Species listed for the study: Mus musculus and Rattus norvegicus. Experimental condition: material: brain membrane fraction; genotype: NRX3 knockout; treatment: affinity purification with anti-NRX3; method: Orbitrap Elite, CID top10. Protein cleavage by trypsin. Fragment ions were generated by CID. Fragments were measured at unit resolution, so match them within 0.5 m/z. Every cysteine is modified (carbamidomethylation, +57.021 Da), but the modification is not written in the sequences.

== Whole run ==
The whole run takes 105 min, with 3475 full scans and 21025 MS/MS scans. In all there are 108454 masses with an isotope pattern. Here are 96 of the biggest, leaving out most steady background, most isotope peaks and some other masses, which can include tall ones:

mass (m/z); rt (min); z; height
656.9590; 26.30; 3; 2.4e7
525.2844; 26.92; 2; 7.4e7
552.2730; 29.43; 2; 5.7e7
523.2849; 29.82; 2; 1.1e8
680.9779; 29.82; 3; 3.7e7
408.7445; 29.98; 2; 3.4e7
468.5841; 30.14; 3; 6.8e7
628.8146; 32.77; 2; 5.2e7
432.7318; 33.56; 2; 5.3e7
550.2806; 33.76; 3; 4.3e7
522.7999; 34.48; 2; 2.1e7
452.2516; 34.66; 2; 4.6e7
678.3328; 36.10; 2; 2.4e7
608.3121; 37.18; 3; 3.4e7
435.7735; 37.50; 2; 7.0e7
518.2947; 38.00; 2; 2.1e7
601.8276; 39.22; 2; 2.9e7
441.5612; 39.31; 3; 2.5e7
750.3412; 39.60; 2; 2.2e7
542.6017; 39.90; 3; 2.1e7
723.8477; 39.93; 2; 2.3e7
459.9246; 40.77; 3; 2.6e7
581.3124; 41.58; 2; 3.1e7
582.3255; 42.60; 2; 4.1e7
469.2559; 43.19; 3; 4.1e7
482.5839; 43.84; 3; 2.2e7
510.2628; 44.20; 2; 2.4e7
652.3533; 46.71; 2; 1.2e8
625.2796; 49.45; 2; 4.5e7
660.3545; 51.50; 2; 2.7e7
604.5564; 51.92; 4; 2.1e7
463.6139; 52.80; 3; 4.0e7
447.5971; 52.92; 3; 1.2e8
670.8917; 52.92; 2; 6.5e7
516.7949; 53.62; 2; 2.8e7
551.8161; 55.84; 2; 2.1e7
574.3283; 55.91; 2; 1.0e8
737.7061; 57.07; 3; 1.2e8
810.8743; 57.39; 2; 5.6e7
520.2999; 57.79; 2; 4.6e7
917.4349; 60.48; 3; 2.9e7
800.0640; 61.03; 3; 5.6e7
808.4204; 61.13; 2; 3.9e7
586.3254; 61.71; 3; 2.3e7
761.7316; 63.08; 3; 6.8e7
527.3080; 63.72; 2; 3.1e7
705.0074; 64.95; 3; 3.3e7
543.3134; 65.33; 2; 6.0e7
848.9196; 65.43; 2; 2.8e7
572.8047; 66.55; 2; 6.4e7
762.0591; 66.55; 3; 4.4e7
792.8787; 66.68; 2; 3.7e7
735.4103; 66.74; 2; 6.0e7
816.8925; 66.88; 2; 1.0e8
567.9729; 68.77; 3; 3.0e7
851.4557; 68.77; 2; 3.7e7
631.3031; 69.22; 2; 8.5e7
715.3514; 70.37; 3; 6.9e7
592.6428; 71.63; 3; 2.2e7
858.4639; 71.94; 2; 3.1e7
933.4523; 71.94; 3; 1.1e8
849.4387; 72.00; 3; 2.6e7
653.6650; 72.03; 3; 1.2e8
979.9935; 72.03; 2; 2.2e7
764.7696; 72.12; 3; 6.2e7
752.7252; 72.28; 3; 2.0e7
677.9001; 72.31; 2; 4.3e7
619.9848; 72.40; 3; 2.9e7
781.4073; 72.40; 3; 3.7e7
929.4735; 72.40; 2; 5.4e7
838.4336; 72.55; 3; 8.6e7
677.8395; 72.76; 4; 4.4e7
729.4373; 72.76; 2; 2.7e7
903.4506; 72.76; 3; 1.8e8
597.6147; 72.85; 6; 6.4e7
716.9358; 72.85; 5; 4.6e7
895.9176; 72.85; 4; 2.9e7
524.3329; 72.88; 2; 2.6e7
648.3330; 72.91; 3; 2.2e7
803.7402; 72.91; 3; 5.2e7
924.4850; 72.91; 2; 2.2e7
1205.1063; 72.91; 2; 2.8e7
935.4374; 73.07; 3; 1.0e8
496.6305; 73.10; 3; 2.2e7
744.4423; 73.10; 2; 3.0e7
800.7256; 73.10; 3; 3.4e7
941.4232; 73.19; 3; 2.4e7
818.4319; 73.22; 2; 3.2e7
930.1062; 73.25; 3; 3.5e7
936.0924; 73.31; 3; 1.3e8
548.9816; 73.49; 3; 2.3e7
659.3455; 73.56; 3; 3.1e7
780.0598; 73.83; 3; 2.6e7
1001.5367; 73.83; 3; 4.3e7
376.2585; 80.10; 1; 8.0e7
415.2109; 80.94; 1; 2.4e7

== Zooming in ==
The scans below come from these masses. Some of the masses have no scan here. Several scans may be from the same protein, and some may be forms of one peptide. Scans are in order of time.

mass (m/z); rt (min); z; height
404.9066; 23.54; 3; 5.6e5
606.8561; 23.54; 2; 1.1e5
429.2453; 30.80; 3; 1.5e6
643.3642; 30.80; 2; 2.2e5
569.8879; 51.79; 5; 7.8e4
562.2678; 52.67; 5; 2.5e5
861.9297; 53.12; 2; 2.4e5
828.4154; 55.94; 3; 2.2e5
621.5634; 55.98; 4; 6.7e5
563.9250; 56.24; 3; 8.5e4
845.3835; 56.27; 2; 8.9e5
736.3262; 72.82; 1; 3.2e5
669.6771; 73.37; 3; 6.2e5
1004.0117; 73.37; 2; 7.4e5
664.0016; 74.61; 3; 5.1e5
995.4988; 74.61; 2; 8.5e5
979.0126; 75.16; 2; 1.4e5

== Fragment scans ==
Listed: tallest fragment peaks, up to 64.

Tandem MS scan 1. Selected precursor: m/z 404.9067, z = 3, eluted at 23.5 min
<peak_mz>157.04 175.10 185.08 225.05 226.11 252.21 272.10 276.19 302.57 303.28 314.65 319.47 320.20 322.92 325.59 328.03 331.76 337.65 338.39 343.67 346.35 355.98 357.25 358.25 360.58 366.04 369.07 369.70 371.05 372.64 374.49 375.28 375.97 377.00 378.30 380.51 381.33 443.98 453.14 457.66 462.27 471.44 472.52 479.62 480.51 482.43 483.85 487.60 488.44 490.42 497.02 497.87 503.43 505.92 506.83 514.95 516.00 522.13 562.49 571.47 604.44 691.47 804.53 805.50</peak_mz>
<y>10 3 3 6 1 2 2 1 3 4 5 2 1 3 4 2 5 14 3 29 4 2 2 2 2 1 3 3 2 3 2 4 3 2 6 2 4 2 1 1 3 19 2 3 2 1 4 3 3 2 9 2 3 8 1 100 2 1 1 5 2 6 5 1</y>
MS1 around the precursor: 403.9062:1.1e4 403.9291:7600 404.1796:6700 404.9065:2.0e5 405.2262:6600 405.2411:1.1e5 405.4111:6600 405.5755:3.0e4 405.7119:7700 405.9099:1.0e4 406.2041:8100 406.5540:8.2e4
Possible identities:
1. ALSHLSTTVKR	confident, 99%
From: Rap guanine nucleotide exchange factor 4 (Rapgef4, Q9EQZ6, Mus musculus)
Fragment annotation: 157.04 -> a2 or y1-H2O, 175.10 -> y1, 185.08 -> b2, 303.28 -> y2, 343.67 -> y9+++, 346.35 -> y6++, 355.98 -> b7++, 471.44 -> y8++, 503.43 -> y4, 514.95 -> y9++, 571.47 -> y10++, 691.47 -> y6, 804.53 -> y7, 805.50 -> y7 isotope

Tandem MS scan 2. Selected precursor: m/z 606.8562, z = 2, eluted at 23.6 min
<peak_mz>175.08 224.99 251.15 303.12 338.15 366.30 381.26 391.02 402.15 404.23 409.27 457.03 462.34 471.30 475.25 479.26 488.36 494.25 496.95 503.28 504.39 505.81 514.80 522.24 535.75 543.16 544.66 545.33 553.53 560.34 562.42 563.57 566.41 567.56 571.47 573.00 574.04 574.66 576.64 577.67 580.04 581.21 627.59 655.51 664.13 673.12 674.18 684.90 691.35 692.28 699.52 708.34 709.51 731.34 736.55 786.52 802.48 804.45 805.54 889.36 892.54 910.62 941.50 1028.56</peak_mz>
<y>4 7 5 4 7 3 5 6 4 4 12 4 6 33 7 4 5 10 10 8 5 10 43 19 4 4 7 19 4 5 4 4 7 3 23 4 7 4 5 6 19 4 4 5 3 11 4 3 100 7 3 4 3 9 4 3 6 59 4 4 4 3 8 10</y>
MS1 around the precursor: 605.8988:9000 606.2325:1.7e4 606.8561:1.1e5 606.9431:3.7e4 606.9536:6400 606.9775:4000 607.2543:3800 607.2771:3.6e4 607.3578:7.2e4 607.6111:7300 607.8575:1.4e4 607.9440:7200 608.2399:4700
The same neutral mass as scan 1, at another charge and at about the same time. Shared peaks include that scan's y1, y2, y4, y6, y7, y8++, y9++ and y10++.
Possible identities:
1. ALSHLSTTVKR	confident, 99%
From: Rap guanine nucleotide exchange factor 4 (Rapgef4, Q9EQZ6, Mus musculus)
Fragment annotation: 175.08 -> y1, 303.12 -> y2, 381.26 -> a4, 402.15 -> y3, 409.27 -> b4, 471.30 -> y8++, 494.25 -> a5, 503.28 -> y4, 505.81 -> y9-H2O++, 514.80 -> y9++, 522.24 -> b5, 571.47 -> y10++, 691.35 -> y6, 786.52 -> y7-H2O, 804.45 -> y7, 805.54 -> y7 isotope, 892.54 -> b9-H2O, 941.50 -> y8, 1028.56 -> y9

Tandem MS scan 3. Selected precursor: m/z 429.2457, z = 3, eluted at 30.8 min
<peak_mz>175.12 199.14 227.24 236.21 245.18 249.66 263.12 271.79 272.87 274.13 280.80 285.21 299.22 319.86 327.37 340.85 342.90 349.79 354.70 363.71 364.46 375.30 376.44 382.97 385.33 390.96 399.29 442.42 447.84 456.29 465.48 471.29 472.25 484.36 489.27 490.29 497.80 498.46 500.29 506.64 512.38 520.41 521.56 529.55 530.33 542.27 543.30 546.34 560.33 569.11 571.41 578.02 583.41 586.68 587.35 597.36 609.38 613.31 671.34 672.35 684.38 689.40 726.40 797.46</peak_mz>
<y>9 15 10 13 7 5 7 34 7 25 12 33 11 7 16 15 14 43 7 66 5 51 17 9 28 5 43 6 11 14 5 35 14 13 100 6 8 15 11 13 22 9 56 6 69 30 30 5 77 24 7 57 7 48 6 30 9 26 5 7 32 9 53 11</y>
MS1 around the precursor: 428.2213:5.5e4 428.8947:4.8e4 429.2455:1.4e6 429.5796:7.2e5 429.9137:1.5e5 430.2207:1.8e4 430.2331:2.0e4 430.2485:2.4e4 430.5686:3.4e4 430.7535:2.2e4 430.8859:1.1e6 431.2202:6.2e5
Possible identities:
1. ILRDVEANTVR	confident, 99%
From: Rap guanine nucleotide exchange factor 4 (Rapgef4, Q9EQZ6, Mus musculus)
Fragment annotation: 175.12 -> y1, 199.14 -> a2, 227.24 -> b2, 245.18 -> y4++, 249.66 -> b4++, 274.13 -> y2, 280.80 -> y5++, 299.22 -> b5++, 354.70 -> b6-H2O++, 363.71 -> b6++, 375.30 -> y3, 376.44 -> y3 isotope, 399.29 -> b7++, 456.29 -> b8++, 489.27 -> y4, 490.29 -> y4 isotope, 497.80 -> b9-H2O++, 506.64 -> b9++, 530.33 -> y9++, 542.27 -> y5-H2O, 560.33 -> y5, 586.68 -> y10++, 597.36 -> b5, 671.34 -> y6-H2O, 672.35 -> y6-NH3, 689.40 -> y6, 726.40 -> b6, 797.46 -> b7

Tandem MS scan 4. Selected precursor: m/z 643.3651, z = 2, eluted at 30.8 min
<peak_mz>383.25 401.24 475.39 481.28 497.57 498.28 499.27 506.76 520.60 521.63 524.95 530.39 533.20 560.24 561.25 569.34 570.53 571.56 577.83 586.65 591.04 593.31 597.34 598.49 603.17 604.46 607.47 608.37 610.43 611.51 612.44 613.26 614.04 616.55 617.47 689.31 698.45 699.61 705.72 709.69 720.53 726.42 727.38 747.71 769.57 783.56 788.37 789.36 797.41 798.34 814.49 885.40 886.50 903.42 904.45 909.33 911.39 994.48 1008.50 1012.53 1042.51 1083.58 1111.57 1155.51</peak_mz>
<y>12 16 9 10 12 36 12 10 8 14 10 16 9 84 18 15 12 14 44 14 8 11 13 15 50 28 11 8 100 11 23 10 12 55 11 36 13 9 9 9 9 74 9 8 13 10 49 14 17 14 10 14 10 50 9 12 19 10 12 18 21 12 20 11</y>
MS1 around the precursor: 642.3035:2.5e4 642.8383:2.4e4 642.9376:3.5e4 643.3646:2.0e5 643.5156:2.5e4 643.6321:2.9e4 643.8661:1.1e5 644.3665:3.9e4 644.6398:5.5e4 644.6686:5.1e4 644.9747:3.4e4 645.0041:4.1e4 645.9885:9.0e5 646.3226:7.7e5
The same neutral mass as scan 3, in a different charge state and at about the same time. The peaks in common include that scan's b5, b6, b7, y5, y6 and y9++.
Possible identities:
1. ILRDVEANTVR	confident, 99%
From: Rap guanine nucleotide exchange factor 4 (Rapgef4, Q9EQZ6, Mus musculus)
Fragment annotation: 383.25 -> b3, 481.28 -> b4-NH3, 498.28 -> b4, 499.27 -> b4 isotope, 530.39 -> y9++, 560.24 -> y5, 561.25 -> y5 isotope, 597.34 -> b5, 689.31 -> y6, 726.42 -> b6, 727.38 -> b6 isotope, 788.37 -> y7, 789.36 -> y7 isotope, 797.41 -> b7, 885.40 -> y8-H2O, 903.42 -> y8, 904.45 -> y8 isotope, 911.39 -> b8, 994.48 -> b9-H2O, 1012.53 -> b9, 1042.51 -> y9-NH3, 1111.57 -> b10

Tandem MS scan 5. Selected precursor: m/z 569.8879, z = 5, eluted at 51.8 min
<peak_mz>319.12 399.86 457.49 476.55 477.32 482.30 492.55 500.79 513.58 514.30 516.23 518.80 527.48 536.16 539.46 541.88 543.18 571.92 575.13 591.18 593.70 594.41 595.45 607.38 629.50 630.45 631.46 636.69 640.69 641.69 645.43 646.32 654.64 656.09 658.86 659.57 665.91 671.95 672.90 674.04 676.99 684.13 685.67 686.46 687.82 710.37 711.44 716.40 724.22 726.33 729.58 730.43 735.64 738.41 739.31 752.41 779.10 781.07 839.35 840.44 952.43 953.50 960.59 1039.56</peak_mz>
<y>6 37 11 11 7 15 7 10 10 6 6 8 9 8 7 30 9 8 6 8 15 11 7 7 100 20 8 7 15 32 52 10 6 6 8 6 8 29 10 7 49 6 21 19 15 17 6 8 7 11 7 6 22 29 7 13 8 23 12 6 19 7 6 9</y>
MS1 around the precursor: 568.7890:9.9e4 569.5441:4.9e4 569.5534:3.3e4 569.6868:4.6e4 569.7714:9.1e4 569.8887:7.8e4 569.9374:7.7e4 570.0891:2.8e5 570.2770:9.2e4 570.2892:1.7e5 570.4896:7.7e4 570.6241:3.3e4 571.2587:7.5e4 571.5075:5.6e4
Possible identities:
1. (+42.01)-VAAHAAHSQSSAEWIACLDKRPLER	fairly confident, 90%
From: Rap guanine nucleotide exchange factor 4 (Rapgef4, Q9EQZ6, Mus musculus)
Fragment annotation: 399.86 -> y6++, 457.49 -> y7++, 514.30 -> y4, 571.92 -> b12-H2O++, 629.50 -> y10++, 645.43 -> b13++, 716.40 -> y18+++, 726.33 -> b20+++, 738.41 -> b14++, 779.10 -> y12++

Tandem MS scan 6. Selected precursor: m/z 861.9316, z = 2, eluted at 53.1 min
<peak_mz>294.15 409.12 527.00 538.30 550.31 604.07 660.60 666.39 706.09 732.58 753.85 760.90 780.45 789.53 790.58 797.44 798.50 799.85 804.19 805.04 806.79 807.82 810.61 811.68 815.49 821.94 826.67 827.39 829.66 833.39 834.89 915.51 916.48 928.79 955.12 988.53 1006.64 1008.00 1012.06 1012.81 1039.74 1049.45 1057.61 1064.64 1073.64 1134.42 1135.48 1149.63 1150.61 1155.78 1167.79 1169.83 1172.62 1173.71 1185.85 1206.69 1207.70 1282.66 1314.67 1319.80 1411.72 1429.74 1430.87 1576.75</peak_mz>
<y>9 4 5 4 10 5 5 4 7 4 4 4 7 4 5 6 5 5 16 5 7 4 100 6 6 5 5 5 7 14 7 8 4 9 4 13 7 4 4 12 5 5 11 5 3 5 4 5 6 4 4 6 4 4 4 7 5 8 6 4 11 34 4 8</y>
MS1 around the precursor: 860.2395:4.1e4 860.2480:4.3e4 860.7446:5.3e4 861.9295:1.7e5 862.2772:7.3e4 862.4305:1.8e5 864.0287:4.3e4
Possible identities:
1. ESSELLRIEQEDFK	confident, 99%
From: Rap guanine nucleotide exchange factor 4 (Rapgef4, Q9EQZ6, Mus musculus)
Fragment annotation: 294.15 -> y2, 409.12 -> y3, 538.30 -> y4, 666.39 -> y5, 815.49 -> b7, 1039.74 -> b9-H2O, 1057.61 -> b9, 1064.64 -> y8, 1167.79 -> b10-H2O, 1314.67 -> b11, 1411.72 -> b12-H2O, 1429.74 -> b12, 1430.87 -> b12 isotope, 1576.75 -> b13

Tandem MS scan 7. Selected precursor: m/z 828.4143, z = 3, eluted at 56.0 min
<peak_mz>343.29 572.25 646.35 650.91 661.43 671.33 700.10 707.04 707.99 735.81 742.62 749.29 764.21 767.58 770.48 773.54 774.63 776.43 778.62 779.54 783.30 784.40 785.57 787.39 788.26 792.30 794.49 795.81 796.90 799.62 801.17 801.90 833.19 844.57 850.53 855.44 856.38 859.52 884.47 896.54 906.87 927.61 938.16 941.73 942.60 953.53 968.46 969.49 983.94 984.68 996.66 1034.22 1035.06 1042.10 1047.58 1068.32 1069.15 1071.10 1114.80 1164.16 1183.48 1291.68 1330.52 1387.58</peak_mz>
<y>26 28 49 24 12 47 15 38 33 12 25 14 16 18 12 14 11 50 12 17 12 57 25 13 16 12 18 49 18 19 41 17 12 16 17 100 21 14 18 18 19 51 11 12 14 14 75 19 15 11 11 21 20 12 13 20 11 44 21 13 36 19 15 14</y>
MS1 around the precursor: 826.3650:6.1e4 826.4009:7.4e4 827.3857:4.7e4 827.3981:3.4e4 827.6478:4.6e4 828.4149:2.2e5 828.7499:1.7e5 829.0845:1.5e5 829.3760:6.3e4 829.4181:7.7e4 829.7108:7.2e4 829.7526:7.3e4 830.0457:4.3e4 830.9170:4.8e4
Possible identities:
1. GVVCTLHEGDDFGKLALVNDAPR	confident, 99%
From: Rap guanine nucleotide exchange factor 4 (Rapgef4, Q9EQZ6, Mus musculus)
Fragment annotation: 343.29 -> y3, 572.25 -> y5, 650.91 -> y12++, 671.33 -> y6, 749.29 -> b14-H2O++ or b7-H2O, 776.43 -> y21+++, 784.40 -> y7, 785.57 -> y7 isotope, 794.49 -> y15++, 850.53 -> b16++, 855.44 -> y8, 856.38 -> y8 isotope, 896.54 -> b8, 906.87 -> b17++, 927.61 -> y17++, 953.53 -> b9, 968.46 -> y9, 969.49 -> y9 isotope, 983.94 -> y18++, 1068.32 -> b10, 1069.15 -> b10 isotope, 1071.10 -> b20++, 1114.80 -> y20++, 1164.16 -> y21++, 1183.48 -> b11, 1330.52 -> b12, 1387.58 -> b13

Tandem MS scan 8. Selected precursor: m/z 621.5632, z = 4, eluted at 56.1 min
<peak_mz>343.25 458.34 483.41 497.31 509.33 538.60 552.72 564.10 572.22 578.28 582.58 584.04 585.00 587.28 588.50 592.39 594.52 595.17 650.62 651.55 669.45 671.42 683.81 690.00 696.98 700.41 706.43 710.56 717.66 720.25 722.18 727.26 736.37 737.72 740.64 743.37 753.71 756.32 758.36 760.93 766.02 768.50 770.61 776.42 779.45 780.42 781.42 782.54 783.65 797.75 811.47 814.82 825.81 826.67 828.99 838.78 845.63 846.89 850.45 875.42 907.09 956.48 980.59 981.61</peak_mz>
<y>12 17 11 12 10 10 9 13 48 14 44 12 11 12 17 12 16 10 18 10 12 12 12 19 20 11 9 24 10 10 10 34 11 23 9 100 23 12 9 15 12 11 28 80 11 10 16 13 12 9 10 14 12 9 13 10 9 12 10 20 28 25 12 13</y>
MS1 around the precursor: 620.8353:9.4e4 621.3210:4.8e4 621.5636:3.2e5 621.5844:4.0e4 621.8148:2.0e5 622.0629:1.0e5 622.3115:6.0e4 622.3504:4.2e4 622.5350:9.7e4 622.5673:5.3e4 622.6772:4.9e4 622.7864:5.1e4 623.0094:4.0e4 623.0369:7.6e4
The same neutral mass as scan 7, at another charge and at about the same time. Recurring here: scan 7's b17++, y3, y5, y6 and y21+++.
Possible identities:
1. GVVCTLHEGDDFGKLALVNDAPR	confident, 99%
From: Rap guanine nucleotide exchange factor 4 (Rapgef4, Q9EQZ6, Mus musculus)
Fragment annotation: 343.25 -> y3, 458.34 -> y4, 572.22 -> y5, 592.39 -> b11++, 671.42 -> y6, 743.37 -> y20+++, 758.36 -> b14++, 766.02 -> y14++, 776.42 -> y21+++, 814.82 -> b15++, 907.09 -> b17++, 956.48 -> b18++

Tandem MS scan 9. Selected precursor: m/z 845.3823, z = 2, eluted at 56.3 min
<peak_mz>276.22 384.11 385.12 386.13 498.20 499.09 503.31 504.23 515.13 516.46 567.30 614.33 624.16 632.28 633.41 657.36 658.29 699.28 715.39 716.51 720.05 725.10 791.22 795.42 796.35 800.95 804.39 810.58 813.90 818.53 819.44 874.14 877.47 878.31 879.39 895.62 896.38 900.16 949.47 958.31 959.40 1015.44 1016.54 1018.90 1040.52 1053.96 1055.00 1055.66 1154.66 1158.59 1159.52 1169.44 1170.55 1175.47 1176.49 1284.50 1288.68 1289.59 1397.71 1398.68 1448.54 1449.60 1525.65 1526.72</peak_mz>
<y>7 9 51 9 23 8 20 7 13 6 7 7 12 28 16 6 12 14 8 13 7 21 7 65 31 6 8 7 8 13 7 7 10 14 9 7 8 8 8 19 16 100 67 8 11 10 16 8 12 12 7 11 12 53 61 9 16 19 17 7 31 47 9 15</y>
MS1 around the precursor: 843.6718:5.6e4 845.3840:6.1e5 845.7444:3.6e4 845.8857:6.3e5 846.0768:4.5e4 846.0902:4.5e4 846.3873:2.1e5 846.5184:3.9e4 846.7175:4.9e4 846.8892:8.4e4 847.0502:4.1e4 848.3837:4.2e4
Possible identities:
1. QICLCGYYENLEK	confident, 99%
From: Rap guanine nucleotide exchange factor 4 (Rapgef4, Q9EQZ6, Mus musculus)
Fragment annotation: 276.22 -> y2, 384.11 -> b3-H2O, 385.12 -> b3-NH3, 386.13 -> b3-NH3 isotope, 498.20 -> b4-NH3, 499.09 -> b4-NH3 isotope, 503.31 -> y4, 504.23 -> y4 isotope, 515.13 -> b4, 614.33 -> y5-H2O, 632.28 -> y5, 657.36 -> b5-H2O, 658.29 -> b5-NH3, 715.39 -> b6-NH3, 725.10 -> y11++, 795.42 -> y6, 796.35 -> y6 isotope, 877.47 -> b7-H2O, 878.31 -> b7-NH3, 879.39 -> b7-NH3 isotope, 958.31 -> y7, 1015.44 -> y8, 1016.54 -> y8 isotope, 1040.52 -> b8-H2O, 1169.44 -> b9-H2O, 1170.55 -> b9-NH3, 1175.47 -> y9, 1284.50 -> b10-NH3, 1288.68 -> y10, 1448.54 -> y11, 1525.65 -> b12-H2O, 1526.72 -> b12-NH3

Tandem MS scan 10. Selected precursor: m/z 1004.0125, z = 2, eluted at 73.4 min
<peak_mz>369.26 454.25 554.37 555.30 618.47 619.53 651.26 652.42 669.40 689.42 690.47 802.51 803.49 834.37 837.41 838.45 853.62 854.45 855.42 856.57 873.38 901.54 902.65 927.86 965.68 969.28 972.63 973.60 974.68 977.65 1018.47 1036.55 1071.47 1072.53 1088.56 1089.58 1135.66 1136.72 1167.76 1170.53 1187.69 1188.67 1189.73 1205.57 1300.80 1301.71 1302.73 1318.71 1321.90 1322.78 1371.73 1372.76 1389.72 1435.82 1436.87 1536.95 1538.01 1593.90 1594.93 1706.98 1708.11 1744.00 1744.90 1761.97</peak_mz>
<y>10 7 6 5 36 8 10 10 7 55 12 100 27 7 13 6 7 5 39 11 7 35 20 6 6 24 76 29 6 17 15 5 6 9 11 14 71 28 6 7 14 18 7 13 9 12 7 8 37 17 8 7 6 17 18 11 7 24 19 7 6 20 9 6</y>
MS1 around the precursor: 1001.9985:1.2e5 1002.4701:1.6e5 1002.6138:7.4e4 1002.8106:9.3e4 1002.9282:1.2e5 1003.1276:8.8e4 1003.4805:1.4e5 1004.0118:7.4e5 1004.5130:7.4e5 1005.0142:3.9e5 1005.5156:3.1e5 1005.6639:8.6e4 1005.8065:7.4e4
Possible identities:
1. QGDIGTNWYAVLAGSLDVK	confident, 99%
From: Rap guanine nucleotide exchange factor 4 (Rapgef4, Q9EQZ6, Mus musculus)
Fragment annotation: 454.25 -> b5-NH3, 554.37 -> b6-H2O, 618.47 -> y6, 619.53 -> y6 isotope, 669.40 -> b7-NH3, 689.42 -> y7, 690.47 -> y7 isotope, 802.51 -> y8, 803.49 -> y8 isotope, 855.42 -> b8-NH3, 856.57 -> b8-NH3 isotope, 901.54 -> y9, 902.65 -> y9 isotope, 972.63 -> y10, 973.60 -> y10 isotope, 1018.47 -> b9-NH3, 1088.56 -> b10-H2O, 1089.58 -> b10-NH3, 1135.66 -> y11, 1136.72 -> y11 isotope, 1187.69 -> b11-H2O, 1188.67 -> b11-NH3, 1189.73 -> b11-NH3 isotope, 1205.57 -> b11, 1300.80 -> b12-H2O, 1301.71 -> b12-NH3, 1302.73 -> b12-NH3 isotope, 1318.71 -> b12, 1321.90 -> y12, 1322.78 -> y12 isotope, 1371.73 -> b13-H2O, 1389.72 -> b13, 1435.82 -> y13, 1436.87 -> y13 isotope, 1536.95 -> y14, 1538.01 -> y14 isotope, 1593.90 -> y15, 1594.93 -> y15 isotope, 1706.98 -> y16, 1708.11 -> y16 isotope, 1744.00 -> b17-H2O, 1761.97 -> b17

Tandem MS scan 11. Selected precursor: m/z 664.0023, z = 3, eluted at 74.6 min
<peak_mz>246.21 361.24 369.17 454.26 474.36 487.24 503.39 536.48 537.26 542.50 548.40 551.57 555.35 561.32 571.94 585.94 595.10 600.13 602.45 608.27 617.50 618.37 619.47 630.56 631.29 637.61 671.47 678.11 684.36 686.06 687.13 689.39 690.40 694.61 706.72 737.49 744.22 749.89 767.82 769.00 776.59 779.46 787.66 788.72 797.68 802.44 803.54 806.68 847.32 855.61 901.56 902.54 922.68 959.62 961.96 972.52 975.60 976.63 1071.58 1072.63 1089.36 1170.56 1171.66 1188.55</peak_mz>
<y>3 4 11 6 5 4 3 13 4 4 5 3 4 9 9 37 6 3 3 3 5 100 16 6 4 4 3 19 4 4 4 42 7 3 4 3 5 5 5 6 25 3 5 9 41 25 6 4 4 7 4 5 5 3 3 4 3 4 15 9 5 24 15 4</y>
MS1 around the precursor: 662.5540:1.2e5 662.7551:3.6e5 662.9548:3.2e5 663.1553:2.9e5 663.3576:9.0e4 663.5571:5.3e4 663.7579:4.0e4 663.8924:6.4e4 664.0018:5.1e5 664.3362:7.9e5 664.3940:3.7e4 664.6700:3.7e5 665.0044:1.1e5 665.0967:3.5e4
Against scan 10, this peptide measures about 17.03 Da lighter. The peaks in common include scan 10's y6, y7, y8, y9 and y10. Shifted by that mass: that scan's b11 to 1188.55.
Possible identities:
1. (-17.03)-QGDIGTNWYAVLAGSLDVK	confident, 99%
From: Rap guanine nucleotide exchange factor 4 (Rapgef4, Q9EQZ6, Mus musculus)
Fragment annotation: 246.21 -> y2, 361.24 -> y3, 369.17 -> a4, 454.26 -> b5, 474.36 -> y4, 536.48 -> b10-H2O++, 555.35 -> b6, 561.32 -> y5, 585.94 -> b11-H2O++, 618.37 -> y6, 619.47 -> y6 isotope, 671.47 -> y7-H2O, 678.11 -> b13-H2O++, 689.39 -> y7, 690.40 -> y7 isotope, 749.89 -> b15-H2O++, 769.00 -> y14++, 788.72 -> y15-H2O++, 797.68 -> y15++, 802.44 -> y8, 803.54 -> y8 isotope, 901.56 -> y9, 972.52 -> y10, 1170.56 -> b11-H2O, 1171.66 -> b11-H2O isotope, 1188.55 -> b11

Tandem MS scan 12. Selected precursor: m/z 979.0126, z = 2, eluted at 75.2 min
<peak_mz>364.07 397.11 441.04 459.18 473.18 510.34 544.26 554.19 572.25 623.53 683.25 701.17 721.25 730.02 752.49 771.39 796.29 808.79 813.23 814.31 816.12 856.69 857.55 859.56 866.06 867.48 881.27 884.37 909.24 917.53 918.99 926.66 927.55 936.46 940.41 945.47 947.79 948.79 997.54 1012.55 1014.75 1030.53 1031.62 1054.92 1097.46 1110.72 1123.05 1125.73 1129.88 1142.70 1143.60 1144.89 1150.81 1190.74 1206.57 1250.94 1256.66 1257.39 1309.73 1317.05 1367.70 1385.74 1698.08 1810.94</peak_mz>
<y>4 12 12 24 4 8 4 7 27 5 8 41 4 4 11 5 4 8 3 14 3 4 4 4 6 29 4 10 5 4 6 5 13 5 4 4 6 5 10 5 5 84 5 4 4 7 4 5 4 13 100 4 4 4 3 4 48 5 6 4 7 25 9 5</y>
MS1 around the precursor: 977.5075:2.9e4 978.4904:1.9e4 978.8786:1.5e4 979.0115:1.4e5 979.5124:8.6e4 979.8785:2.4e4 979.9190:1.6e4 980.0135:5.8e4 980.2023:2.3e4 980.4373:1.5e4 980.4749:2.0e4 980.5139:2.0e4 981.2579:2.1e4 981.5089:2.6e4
Possible identities:
1. (+27.99)-TVDDLEIIYDELLHIK	leaning, 65%
2. T(+27.99)VDDLEIIYDELLHIK	doubtful, 25%
From: Rap guanine nucleotide exchange factor 4 (Rapgef4, Q9EQZ6, Mus musculus)
Fragment annotation, taking the likeliest candidate: 397.11 -> y3, 441.04 -> b4-H2O, 459.18 -> b4, 510.34 -> y4, 544.26 -> a5, 554.19 -> b5-H2O, 572.25 -> b5, 623.53 -> y5, 683.25 -> b6-H2O, 701.17 -> b6, 752.49 -> y6, 796.29 -> b7-H2O, 814.31 -> b7, 867.48 -> y7, 927.55 -> b8, 1012.55 -> y8-H2O, 1030.53 -> y8, 1031.62 -> y8 isotope, 1125.73 -> y9-H2O, 1143.60 -> y9, 1256.66 -> y10, 1367.70 -> y11-H2O, 1385.74 -> y11

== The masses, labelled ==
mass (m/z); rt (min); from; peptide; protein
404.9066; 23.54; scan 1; ALSHLSTTVKR; Rapgef4
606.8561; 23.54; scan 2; ALSHLSTTVKR; Rapgef4
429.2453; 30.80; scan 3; ILRDVEANTVR; Rapgef4
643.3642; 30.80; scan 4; ILRDVEANTVR; Rapgef4
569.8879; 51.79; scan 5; (+42.01)-VAAHAAHSQSSAEWIACLDKRPLER; Rapgef4
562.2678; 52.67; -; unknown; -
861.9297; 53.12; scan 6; ESSELLRIEQEDFK; Rapgef4
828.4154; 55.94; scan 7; GVVCTLHEGDDFGKLALVNDAPR; Rapgef4
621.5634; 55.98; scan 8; GVVCTLHEGDDFGKLALVNDAPR; Rapgef4
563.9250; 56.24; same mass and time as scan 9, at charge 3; QICLCGYYENLEK; Rapgef4
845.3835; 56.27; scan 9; QICLCGYYENLEK; Rapgef4
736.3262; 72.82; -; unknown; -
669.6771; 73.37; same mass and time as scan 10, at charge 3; QGDIGTNWYAVLAGSLDVK; Rapgef4
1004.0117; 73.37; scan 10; QGDIGTNWYAVLAGSLDVK; Rapgef4
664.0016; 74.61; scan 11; (-17.03)-QGDIGTNWYAVLAGSLDVK; Rapgef4
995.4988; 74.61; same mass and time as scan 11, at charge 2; (-17.03)-QGDIGTNWYAVLAGSLDVK; Rapgef4
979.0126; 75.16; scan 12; (+27.99)-TVDDLEIIYDELLHIK (site uncertain); Rapgef4

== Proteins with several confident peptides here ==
- Scans 1, 2, 3, 4, 5, 6, 7, 8, 9, 10, 11 and 12: 8 peptides of Rap guanine nucleotide exchange factor 4 (Rapgef4, Q9EQZ6, Mus musculus). These scans cover residues 2-26, 54-66, 73-91, 131-144, 340-366, 410-432 and 456-466 of its 1011 residues.